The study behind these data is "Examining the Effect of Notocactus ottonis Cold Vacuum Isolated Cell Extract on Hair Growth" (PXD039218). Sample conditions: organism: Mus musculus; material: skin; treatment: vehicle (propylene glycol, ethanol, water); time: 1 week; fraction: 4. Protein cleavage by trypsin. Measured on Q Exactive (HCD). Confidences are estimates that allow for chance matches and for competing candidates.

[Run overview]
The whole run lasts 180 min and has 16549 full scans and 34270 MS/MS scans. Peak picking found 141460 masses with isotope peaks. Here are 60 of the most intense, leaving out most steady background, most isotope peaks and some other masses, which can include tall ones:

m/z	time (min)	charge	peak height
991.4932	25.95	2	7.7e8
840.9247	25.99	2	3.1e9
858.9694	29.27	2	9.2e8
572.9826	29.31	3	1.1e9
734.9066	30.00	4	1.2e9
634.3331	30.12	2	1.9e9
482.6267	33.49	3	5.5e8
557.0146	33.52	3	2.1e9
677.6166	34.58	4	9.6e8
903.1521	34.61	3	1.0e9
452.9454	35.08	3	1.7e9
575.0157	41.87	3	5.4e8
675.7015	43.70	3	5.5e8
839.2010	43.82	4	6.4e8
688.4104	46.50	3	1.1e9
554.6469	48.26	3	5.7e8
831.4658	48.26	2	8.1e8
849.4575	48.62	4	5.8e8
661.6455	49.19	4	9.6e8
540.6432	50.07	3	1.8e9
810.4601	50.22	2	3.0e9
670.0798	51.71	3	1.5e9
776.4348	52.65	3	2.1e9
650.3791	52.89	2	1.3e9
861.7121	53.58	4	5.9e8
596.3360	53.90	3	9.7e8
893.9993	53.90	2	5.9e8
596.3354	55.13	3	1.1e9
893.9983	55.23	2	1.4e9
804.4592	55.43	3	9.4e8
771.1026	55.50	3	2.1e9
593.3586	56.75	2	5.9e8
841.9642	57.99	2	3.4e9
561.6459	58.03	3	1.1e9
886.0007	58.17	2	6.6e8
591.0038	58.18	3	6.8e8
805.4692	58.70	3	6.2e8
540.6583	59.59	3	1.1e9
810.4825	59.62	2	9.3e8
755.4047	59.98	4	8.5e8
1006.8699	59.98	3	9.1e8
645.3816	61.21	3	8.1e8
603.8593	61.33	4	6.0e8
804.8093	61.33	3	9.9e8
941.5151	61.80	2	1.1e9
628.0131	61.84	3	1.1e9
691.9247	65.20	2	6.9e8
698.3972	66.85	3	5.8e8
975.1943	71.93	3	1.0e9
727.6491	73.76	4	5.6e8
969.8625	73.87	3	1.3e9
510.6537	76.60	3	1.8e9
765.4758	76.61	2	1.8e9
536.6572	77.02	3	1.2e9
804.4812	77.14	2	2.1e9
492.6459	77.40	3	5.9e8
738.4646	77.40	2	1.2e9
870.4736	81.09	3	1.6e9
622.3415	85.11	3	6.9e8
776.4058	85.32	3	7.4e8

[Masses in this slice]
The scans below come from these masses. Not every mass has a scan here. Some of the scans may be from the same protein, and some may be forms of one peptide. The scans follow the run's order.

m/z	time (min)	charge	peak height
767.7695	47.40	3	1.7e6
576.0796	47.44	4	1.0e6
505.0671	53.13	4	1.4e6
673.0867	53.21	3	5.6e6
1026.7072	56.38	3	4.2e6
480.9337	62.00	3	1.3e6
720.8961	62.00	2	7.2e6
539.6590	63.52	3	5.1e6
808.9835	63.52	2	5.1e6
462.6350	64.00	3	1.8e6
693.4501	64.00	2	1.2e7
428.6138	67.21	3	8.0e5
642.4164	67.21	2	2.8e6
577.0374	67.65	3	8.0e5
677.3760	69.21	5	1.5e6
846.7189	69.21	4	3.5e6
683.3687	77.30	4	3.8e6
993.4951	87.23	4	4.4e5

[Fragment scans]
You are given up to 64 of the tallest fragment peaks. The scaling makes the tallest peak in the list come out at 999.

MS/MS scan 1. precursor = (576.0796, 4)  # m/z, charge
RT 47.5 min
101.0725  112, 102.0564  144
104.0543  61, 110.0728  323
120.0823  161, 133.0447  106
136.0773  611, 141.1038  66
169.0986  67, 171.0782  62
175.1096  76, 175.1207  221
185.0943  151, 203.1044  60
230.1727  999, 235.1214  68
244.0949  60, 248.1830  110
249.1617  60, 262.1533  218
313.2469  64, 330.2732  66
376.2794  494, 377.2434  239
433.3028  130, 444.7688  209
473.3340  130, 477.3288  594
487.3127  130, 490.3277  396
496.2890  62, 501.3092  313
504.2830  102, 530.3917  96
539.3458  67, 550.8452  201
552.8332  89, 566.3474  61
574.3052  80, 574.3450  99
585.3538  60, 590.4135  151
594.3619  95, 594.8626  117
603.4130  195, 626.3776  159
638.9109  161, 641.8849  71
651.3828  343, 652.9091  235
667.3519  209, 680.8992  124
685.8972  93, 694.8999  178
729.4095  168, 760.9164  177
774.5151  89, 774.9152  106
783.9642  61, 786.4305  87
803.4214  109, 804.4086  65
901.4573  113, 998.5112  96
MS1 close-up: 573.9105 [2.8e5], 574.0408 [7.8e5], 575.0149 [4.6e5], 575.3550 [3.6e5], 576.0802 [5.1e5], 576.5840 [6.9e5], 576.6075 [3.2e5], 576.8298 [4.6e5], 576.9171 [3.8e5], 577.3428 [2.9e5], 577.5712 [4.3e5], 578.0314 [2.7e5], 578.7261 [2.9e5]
Assignment: (tmt)-GDK(tmt)ELVSGGSC(cam)YITK(tmt)
Probability correct: 0.99
Next best: none found
Fragment assignments:
ion	m/z
immonium E	102.0564
immonium C(cam)	133.0447
immonium Y	136.0773
tag ion	230.1727
y1	376.2794
y4²⁺	377.2434
b4²⁺	444.7688
y2	477.3288
b5²⁺	501.3092
b6²⁺	550.8452
b7-H2O²⁺	585.3538
y3	590.4135
b7²⁺	594.3619
b7²⁺ iso1	594.8626
b9²⁺	651.3828
b10-H2O²⁺	685.8972
b10²⁺	694.8999
b11²⁺	774.9152

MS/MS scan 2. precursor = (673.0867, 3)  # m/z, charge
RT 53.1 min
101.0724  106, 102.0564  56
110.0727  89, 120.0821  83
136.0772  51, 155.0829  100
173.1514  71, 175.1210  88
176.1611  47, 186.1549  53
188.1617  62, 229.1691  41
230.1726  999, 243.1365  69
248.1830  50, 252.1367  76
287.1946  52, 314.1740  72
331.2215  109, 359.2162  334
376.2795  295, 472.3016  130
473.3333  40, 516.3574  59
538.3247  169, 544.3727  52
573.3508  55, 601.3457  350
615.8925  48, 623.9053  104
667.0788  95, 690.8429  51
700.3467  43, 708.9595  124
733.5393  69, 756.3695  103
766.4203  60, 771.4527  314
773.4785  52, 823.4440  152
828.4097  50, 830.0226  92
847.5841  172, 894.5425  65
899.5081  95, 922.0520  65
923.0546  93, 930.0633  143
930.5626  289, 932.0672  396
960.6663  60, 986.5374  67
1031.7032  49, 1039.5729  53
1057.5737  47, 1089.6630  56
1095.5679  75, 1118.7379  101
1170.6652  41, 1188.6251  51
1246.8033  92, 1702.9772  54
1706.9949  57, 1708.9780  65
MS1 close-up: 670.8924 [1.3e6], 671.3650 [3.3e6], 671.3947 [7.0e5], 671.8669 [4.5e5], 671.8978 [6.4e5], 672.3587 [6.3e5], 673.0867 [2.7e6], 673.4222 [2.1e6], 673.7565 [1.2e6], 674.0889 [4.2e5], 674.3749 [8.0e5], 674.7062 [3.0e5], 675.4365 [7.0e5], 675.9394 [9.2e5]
Assignment: (tmt)-ELEAVQSAINK(tmt)K(tmt)
Probability correct: 0.99
Next best: none found
Fragment assignments:
ion	m/z
immonium Q	101.0724
immonium E	102.0564
tag ion	230.1726
internal LE	243.1365
internal LEA	314.1740
a1	331.2215
b1	359.2162
y1	376.2795
b2	472.3016
y5²⁺	516.3574
a3	573.3508
b3	601.3457
y7²⁺	623.9053
precursor-H2O³⁺	667.0788
y9²⁺	708.9595
y2	733.5393
b5	771.4527
y10²⁺	773.4785
y11²⁺	830.0226
y3	847.5841
b6	899.5081
y4	960.6663
b7	986.5374
y5	1031.7032
b8-H2O	1039.5729
b8	1057.5737
y6	1118.7379
b9	1170.6652
y7	1246.8033

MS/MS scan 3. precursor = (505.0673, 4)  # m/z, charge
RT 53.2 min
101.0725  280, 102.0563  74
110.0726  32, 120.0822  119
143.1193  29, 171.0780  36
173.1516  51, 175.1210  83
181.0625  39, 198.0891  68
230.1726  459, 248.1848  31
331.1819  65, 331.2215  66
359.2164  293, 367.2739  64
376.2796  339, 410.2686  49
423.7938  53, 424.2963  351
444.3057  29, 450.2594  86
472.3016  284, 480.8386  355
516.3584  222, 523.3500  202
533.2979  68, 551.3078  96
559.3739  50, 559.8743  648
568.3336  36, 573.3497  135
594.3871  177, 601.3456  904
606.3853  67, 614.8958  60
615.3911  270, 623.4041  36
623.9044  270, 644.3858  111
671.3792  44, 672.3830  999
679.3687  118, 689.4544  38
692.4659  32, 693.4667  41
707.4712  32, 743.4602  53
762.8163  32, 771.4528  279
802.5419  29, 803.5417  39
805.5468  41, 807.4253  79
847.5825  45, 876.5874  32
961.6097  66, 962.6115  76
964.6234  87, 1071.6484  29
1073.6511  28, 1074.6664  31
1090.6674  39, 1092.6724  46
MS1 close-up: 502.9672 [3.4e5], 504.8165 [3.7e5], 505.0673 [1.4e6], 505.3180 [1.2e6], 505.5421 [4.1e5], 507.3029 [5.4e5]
The same neutral mass as scan 2, in a different charge state and at about the same time. The peaks in common include scan 2's b1, b2, b3, b5, y1, y3, y5²⁺ and y7²⁺.
Assignment: (tmt)-ELEAVQSAINK(tmt)K(tmt)
Probability correct: 0.99
Next best: none found
Fragment assignments:
ion	m/z
immonium Q	101.0725
immonium E	102.0563
tag ion	230.1726
a1	331.2215
b1	359.2164
y2²⁺	367.2739
y1	376.2796
y3²⁺	424.2963
a2	444.3057
b2	472.3016
y4²⁺	480.8386
y5²⁺	516.3584
y6²⁺	559.8743
a3	573.3497
b3	601.3456
y7-H2O²⁺	614.8958
y7-NH3²⁺	615.3911
y7²⁺	623.9044
a4	644.3858
b4	672.3830
a5	743.4602
b5	771.4528
y3	847.5825
Apparently also in the isolation window: (tmt)-GYTQQLAFK(tmt), charge 3, m/z 505.30; its peaks: b2 450.2594, y2 523.3500, b3 551.3078, y3 594.3871, b4 679.3687, y4 707.4712, b5 807.4253

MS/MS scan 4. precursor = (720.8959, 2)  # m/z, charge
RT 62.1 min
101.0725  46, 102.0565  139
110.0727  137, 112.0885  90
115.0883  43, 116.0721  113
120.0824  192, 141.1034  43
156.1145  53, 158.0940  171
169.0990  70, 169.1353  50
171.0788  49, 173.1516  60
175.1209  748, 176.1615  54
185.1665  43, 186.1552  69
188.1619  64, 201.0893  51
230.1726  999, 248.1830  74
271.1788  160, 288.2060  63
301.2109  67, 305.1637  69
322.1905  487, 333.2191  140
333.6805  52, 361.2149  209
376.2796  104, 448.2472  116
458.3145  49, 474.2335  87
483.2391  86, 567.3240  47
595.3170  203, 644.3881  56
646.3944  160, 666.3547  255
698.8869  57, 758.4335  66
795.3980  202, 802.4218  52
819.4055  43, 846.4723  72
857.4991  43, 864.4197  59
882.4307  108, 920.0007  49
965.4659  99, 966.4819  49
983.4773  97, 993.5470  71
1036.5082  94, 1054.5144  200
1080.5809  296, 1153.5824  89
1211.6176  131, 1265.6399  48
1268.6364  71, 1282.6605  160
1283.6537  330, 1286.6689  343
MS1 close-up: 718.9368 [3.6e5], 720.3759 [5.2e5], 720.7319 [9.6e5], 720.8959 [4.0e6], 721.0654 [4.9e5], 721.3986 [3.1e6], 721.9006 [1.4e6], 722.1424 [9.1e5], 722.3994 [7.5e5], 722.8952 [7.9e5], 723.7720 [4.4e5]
Assignment: (tmt)-MSFAESTAVLR
Probability correct: 0.99
Next best: none found
Fragment assignments:
ion	m/z
immonium E	102.0565
immonium R-NH3	112.0885
immonium F	120.0824
y1-NH3	158.0940
y1	175.1209
internal AE	201.0893
tag ion	230.1726
y2-NH3	271.1788
y2	288.2060
a1	333.2191
b1	361.2149
b2	448.2472
y4	458.3145
a3	567.3240
b3	595.3170
y6	646.3944
b4	666.3547
b5	795.3980
y8	846.4723
b6-H2O	864.4197
b6	882.4307
b7-H2O	965.4659
b7	983.4773
y9	993.5470
b8-H2O	1036.5082
b8	1054.5144
y10	1080.5809
b9	1153.5824

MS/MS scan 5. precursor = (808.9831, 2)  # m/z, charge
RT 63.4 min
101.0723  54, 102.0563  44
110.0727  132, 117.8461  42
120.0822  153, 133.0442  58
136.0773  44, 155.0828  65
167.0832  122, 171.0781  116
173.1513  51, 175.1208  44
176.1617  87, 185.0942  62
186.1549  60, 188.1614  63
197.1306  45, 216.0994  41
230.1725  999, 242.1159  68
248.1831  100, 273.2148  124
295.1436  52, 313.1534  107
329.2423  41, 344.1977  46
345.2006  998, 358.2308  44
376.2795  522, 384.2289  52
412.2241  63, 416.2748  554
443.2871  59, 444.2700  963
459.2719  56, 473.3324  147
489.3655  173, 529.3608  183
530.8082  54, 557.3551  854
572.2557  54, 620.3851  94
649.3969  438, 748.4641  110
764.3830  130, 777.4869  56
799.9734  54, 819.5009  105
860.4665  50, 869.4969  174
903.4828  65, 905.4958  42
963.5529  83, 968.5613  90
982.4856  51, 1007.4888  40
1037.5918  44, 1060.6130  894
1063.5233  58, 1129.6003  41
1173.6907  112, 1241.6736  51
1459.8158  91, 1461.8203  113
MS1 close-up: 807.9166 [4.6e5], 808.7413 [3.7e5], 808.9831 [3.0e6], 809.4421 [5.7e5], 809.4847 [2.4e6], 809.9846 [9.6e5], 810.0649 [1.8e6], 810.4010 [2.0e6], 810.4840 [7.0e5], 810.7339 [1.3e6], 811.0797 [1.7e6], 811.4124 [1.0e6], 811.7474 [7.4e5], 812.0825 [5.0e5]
Assignment: (tmt)-DVLPGSAVC(cam)LK(tmt)
Probability correct: 0.99
Next best: none found
Fragment assignments:
ion	m/z
immonium C(cam)	133.0442
internal PG	155.0828
internal GSA	216.0994
tag ion	230.1725
internal PGS	242.1159
internal PGSA	313.1534
b1	345.2006
y1	376.2795
internal PGSAV	412.2241
a2	416.2748
b2	444.2700
y2	489.3655
a3	529.3608
y8²⁺	530.8082
b3	557.3551
internal PGSAVC(cam)	572.2557
y3	649.3969
y4	748.4641
precursor-H2O²⁺	799.9734
y5	819.5009
b7	869.4969
y7	963.5529
b8	968.5613
y8	1060.6130
y9	1173.6907
b10	1241.6736

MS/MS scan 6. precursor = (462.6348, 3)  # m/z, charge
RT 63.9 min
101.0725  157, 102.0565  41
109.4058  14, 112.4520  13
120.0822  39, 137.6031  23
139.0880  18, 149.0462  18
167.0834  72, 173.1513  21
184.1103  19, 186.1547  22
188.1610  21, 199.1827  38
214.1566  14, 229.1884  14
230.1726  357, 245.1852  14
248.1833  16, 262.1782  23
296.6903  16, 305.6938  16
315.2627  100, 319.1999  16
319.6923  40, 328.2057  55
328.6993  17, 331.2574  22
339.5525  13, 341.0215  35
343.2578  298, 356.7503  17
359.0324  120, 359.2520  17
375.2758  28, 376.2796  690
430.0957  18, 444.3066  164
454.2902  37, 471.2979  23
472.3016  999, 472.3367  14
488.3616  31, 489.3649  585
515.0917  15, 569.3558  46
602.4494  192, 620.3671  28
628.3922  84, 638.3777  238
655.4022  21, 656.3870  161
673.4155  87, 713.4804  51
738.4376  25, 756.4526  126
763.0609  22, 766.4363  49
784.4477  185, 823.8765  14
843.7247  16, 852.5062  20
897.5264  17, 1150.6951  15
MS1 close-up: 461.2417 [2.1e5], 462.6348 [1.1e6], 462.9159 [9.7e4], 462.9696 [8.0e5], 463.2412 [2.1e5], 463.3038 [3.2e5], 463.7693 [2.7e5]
Assignment: (tmt)-LEPSQLLK(tmt)
Probability correct: 0.99
Next best: none found
Fragment assignments:
ion	m/z
immonium Q	101.0725
immonium E	102.0565
tag ion	230.1726
y2²⁺	245.1852
a1	315.2627
b1	343.2578
y1-NH3	359.2520
y1	376.2796
a2	444.3066
b2-H2O	454.2902
b2	472.3016
y2-NH3	472.3367
y2	489.3649
b3	569.3558
y3	602.4494
a4	628.3922
b4-H2O	638.3777
b4	656.3870
y4-NH3	713.4804
a5	756.4526
b5-H2O	766.4363
b5	784.4477
b6	897.5264

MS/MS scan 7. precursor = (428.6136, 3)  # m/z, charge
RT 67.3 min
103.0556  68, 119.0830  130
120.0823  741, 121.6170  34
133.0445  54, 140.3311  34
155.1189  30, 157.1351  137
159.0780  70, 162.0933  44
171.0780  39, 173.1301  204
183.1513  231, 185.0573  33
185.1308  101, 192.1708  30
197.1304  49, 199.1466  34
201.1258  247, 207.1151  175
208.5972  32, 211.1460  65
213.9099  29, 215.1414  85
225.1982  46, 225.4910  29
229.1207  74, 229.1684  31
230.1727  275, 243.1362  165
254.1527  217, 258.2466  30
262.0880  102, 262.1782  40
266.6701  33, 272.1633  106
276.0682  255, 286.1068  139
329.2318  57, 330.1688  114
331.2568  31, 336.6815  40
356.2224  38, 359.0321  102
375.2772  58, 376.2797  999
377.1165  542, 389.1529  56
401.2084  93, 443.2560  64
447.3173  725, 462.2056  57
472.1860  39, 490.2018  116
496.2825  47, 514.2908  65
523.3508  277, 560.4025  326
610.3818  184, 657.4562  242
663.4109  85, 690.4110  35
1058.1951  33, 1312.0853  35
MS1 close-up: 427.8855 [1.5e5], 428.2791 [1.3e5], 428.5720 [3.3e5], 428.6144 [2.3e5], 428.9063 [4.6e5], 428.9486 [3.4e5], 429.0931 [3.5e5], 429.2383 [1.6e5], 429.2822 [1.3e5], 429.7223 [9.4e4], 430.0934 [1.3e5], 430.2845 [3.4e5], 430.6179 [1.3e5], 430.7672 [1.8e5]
Assignment: IASLEIPLAK(tmt)
Probability correct: 0.99
Next best: none found
Fragment assignments:
ion	m/z
a2	157.1351
b2	185.1308
tag ion	230.1727
b3-H2O	254.1527
b3	272.1633
y4²⁺	329.2318
internal SLE	330.1688
internal LEI	356.2224
y1	376.2797
internal ASLE	401.2084
internal SLEI	443.2560
y2	447.3173
b5-H2O	496.2825
b5	514.2908
y3	560.4025
y4	657.4562

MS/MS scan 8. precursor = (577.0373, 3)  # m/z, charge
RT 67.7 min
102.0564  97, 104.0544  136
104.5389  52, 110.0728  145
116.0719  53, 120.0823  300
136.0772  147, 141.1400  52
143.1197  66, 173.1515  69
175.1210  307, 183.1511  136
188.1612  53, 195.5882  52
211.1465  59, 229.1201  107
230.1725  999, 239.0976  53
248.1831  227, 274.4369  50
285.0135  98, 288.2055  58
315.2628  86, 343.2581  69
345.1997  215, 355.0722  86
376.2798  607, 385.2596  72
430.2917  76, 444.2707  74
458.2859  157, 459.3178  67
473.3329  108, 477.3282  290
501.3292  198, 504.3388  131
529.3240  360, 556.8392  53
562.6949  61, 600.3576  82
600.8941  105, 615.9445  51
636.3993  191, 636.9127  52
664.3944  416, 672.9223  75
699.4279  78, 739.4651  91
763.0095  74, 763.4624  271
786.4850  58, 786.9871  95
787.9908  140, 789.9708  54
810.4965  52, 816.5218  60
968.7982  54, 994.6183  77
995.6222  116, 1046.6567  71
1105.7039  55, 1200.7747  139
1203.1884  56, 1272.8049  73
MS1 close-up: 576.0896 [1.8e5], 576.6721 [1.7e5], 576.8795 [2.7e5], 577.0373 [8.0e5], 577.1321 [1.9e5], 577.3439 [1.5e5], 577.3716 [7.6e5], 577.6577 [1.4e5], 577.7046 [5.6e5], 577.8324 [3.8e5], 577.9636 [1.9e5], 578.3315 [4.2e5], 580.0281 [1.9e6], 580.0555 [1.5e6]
Assignment: (tmt)-DIAPLFTK(tmt)PLR
Probability correct: 0.99
Next best: none found
Fragment assignments:
ion	m/z
immonium F	120.0823
y1	175.1210
tag ion	230.1725
y2	288.2055
b1	345.1997
y3	385.2596
a2	430.2917
b2	458.2859
a3	501.3292
b3	529.3240
y8²⁺	600.8941
b8²⁺	672.9223
b5	739.4651
internal PLFTK(tmt)	816.5218
y8	1200.7747

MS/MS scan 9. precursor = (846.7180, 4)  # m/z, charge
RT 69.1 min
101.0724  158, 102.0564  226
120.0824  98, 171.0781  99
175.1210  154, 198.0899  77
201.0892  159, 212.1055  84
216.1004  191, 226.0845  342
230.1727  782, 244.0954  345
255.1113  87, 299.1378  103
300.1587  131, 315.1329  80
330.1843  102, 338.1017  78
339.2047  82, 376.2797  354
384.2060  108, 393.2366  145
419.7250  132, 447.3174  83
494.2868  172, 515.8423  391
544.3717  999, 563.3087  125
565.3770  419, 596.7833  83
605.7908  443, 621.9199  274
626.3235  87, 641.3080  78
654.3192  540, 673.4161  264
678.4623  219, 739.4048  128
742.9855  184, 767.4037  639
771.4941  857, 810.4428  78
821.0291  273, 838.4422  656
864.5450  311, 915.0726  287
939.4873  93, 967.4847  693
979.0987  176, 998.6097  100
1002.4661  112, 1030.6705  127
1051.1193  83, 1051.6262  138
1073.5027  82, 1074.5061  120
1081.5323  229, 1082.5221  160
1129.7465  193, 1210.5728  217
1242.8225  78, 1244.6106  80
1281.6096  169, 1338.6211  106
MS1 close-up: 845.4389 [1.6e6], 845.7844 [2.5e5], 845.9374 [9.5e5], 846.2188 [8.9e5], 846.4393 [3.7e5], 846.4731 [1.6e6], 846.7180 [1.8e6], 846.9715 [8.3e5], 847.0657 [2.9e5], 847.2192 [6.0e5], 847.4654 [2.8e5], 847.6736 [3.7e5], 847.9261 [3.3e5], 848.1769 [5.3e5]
Assignment: (tmt)-YTC(cam)LAENEAGSQTSVGELIVK(tmt)EPAK(tmt) selected as M+2
Probability correct: 0.98
Next best: none found
Fragment assignments:
ion	m/z
immonium Q	101.0724
immonium E	102.0564
internal SQ-H2O	198.0899
internal AE	201.0892
internal SQ	216.1004
internal EN-H2O	226.0845
tag ion	230.1727
internal EN	244.0954
internal GEL	300.1587
internal AEN	315.1329
y1	376.2797
b1	393.2366
y2	447.3174
b2	494.2868
y5²⁺	515.8423
y3	544.3717
y6²⁺	565.3770
y7²⁺	621.9199
a3	626.3235
b3	654.3192
y4	673.4161
y8²⁺	678.4623
a4	739.4048
y9²⁺	742.9855
b4	767.4037
y10²⁺	771.4941
a5	810.4428
y11²⁺	821.0291
b5	838.4422
y12²⁺	864.5450
y13²⁺	915.0726
a6	939.4873
b6	967.4847
y14²⁺	979.0987
y5	1030.6705
y16²⁺	1051.1193
y16²⁺ iso1	1051.6262
b7	1081.5323
y6	1129.7465
b8	1210.5728
y7	1242.8225
b9	1281.6096

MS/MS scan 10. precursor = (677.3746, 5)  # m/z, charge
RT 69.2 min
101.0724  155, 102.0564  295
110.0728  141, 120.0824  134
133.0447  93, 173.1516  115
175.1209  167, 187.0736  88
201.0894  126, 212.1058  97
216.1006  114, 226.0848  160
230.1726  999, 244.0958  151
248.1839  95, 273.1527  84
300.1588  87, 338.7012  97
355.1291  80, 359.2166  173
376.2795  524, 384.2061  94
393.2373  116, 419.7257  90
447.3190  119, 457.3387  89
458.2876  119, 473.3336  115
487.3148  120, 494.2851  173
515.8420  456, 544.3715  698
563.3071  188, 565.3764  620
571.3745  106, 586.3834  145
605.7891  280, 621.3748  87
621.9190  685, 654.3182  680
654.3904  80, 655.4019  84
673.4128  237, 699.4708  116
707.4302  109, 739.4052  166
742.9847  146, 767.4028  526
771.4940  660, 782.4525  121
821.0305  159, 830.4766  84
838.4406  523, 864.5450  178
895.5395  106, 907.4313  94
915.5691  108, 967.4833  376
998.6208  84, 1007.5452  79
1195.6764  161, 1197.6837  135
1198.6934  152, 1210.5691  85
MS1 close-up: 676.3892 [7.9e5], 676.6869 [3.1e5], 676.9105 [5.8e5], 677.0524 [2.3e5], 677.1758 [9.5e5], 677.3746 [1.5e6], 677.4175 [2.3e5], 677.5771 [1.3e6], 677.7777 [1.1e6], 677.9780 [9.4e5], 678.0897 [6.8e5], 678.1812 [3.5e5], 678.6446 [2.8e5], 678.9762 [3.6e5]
Assignment: (tmt)-YTC(cam)LAENEAGSQTSVGELIVK(tmt)EPAK(tmt) selected as M+1
Probability correct: 0.85
Next best: (tmt)-YTC(cam)LAENEAGSQ(deam)TSVGELIVK(tmt)EPAK(tmt) (confidence 0.10)
Either deamidation, or the instrument picked a heavier isotope.
Fragment assignments, assuming the first:
ion	m/z
immonium Q	101.0724
immonium E	102.0564
immonium C(cam)	133.0447
internal GE	187.0736
internal AE	201.0894
internal SQ	216.1006
internal EN-H2O	226.0848
tag ion	230.1726
internal EN	244.0958
internal GEL	300.1588
y1	376.2795
b1	393.2373
y2	447.3190
internal VK(tmt)	457.3387
internal K(tmt)E	487.3148
b2	494.2851
y5²⁺	515.8420
y3	544.3715
y6²⁺	565.3764
internal VK(tmt)E	586.3834
y7²⁺	621.9190
b3	654.3182
y4-H2O	655.4019
y4	673.4128
internal IVK(tmt)E	699.4708
a4	739.4052
y9²⁺	742.9847
b4	767.4028
y10²⁺	771.4940
y11²⁺	821.0305
b5	838.4406
y12²⁺	864.5450
b6	967.4833
b8	1210.5691

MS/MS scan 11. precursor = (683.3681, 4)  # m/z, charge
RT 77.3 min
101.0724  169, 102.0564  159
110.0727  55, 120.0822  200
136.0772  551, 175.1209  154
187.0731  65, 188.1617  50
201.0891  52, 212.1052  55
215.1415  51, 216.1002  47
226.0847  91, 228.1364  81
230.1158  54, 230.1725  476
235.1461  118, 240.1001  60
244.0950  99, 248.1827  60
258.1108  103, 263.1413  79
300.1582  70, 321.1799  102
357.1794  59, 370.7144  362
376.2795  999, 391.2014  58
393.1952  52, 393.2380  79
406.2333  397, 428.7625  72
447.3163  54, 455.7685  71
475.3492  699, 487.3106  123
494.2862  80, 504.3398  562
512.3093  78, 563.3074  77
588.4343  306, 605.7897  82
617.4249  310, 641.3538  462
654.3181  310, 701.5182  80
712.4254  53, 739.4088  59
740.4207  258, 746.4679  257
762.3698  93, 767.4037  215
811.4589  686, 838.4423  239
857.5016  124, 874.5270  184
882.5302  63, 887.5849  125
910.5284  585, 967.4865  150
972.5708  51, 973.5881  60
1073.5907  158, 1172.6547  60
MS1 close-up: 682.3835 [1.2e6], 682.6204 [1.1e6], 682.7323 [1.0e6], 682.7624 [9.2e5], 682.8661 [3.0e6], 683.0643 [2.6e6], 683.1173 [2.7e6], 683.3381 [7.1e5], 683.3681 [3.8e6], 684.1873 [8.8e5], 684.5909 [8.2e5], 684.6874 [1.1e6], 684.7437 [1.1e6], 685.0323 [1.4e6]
Assignment: (tmt)-YTC(cam)LAENEAGSQTSVGELIVK(tmt) selected as M+3
Probability correct: 0.40
Next best: (tmt)-YTC(cam)LAENEAGSQ(deam)TSVGELIVK(tmt) selected as M+2 (confidence 0.35); (tmt)-YTC(cam)LAEN(deam)EAGSQTSVGELIVK(tmt) selected as M+2 (confidence 0.15)
Either deamidation, or the instrument picked a heavier isotope.
Fragment assignments, assuming the first:
ion	m/z
immonium Q	101.0724
immonium E	102.0564
immonium Y	136.0772
internal AGS	216.1002
tag ion	230.1725
internal EAG-H2O	240.1001
internal EAG	258.1108
internal GEL	300.1582
y1	376.2795
b1	393.2380
y2	475.3492
b2	494.2862
y3	588.4343
b3	654.3181
y4	701.5182
a4	739.4088
b4	767.4037
b5	838.4423
y6	887.5849
b6	967.4865

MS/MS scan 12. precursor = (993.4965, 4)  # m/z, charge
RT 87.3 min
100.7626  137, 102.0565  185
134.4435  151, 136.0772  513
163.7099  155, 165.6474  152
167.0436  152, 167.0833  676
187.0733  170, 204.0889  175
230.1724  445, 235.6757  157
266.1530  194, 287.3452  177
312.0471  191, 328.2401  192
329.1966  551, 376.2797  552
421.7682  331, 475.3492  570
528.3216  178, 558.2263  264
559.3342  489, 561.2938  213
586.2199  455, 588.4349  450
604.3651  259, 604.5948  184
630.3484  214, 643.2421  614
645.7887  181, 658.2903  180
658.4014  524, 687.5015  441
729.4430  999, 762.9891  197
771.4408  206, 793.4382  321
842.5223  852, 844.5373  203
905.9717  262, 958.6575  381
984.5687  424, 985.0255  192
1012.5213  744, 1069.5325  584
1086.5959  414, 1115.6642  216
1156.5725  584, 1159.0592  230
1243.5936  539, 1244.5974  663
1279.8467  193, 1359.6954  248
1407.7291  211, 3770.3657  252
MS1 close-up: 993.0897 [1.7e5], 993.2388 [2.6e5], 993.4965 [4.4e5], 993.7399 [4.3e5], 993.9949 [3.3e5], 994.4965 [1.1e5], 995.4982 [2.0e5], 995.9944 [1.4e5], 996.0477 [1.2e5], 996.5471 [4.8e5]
Assignment: (tmt)-LTDVAIEDSGEYMC(cam)EAQNEAGSDHC(cam)TGIVIVK(tmt) selected as M+1
Probability correct: 0.85
Next best: other (confidence 0.15)
Fragment assignments:
ion	m/z
immonium E	102.0565
immonium Y	136.0772
tag ion	230.1724
y1	376.2797
y2	475.3492
b3	559.3342
y3	588.4349
b4	658.4014
y4	687.5015
b5	729.4430
y13²⁺	793.4382
b6	842.5223
y15-H2O²⁺	905.9717
y7	958.6575
b8	1086.5959
y19²⁺	1159.0592
b11	1359.6954

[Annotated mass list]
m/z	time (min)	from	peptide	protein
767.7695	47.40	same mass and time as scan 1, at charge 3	(tmt)-GDK(tmt)ELVSGGSC(cam)YITK(tmt)	Ttn
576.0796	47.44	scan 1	(tmt)-GDK(tmt)ELVSGGSC(cam)YITK(tmt)	Ttn
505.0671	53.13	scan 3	(tmt)-ELEAVQSAINK(tmt)K(tmt)	Ttn
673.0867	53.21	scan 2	(tmt)-ELEAVQSAINK(tmt)K(tmt)	Ttn
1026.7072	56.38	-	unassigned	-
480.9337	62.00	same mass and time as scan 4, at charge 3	(tmt)-MSFAESTAVLR	Ttn
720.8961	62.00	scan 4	(tmt)-MSFAESTAVLR	Ttn
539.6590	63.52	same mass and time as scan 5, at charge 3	(tmt)-DVLPGSAVC(cam)LK(tmt)	Ttn
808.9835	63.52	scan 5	(tmt)-DVLPGSAVC(cam)LK(tmt)	Ttn
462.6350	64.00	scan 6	(tmt)-LEPSQLLK(tmt)	Ttn
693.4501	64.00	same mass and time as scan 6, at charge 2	(tmt)-LEPSQLLK(tmt)	Ttn
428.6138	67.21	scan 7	IASLEIPLAK(tmt)	Ttn
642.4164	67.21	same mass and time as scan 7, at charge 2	IASLEIPLAK(tmt)	Ttn
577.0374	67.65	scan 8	(tmt)-DIAPLFTK(tmt)PLR	Ttn
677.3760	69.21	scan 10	(tmt)-YTC(cam)LAENEAGSQTSVGELIVK(tmt)EPAK(tmt) selected as M+1	Ttn
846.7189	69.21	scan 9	(tmt)-YTC(cam)LAENEAGSQTSVGELIVK(tmt)EPAK(tmt) selected as M+2	Ttn
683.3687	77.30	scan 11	(tmt)-YTC(cam)LAENEAGSQTSVGELIVK(tmt) selected as M+3 (uncertain)	Ttn
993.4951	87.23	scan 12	(tmt)-LTDVAIEDSGEYMC(cam)EAQNEAGSDHC(cam)TGIVIVK(tmt) selected as M+1	Ttn

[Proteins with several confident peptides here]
- Scans 1, 2, 3, 4, 5, 6, 7, 8, 9, 10, 11 and 12: 10 peptides of Titin (Ttn, A2ASS6, Mus musculus). These scans cover residues 4537-4548, 4586-4595, 4882-4906, 4998-5008, 5104-5114, 5130-5144, 5193-5200 and 5236-5278 of its 35213 residues.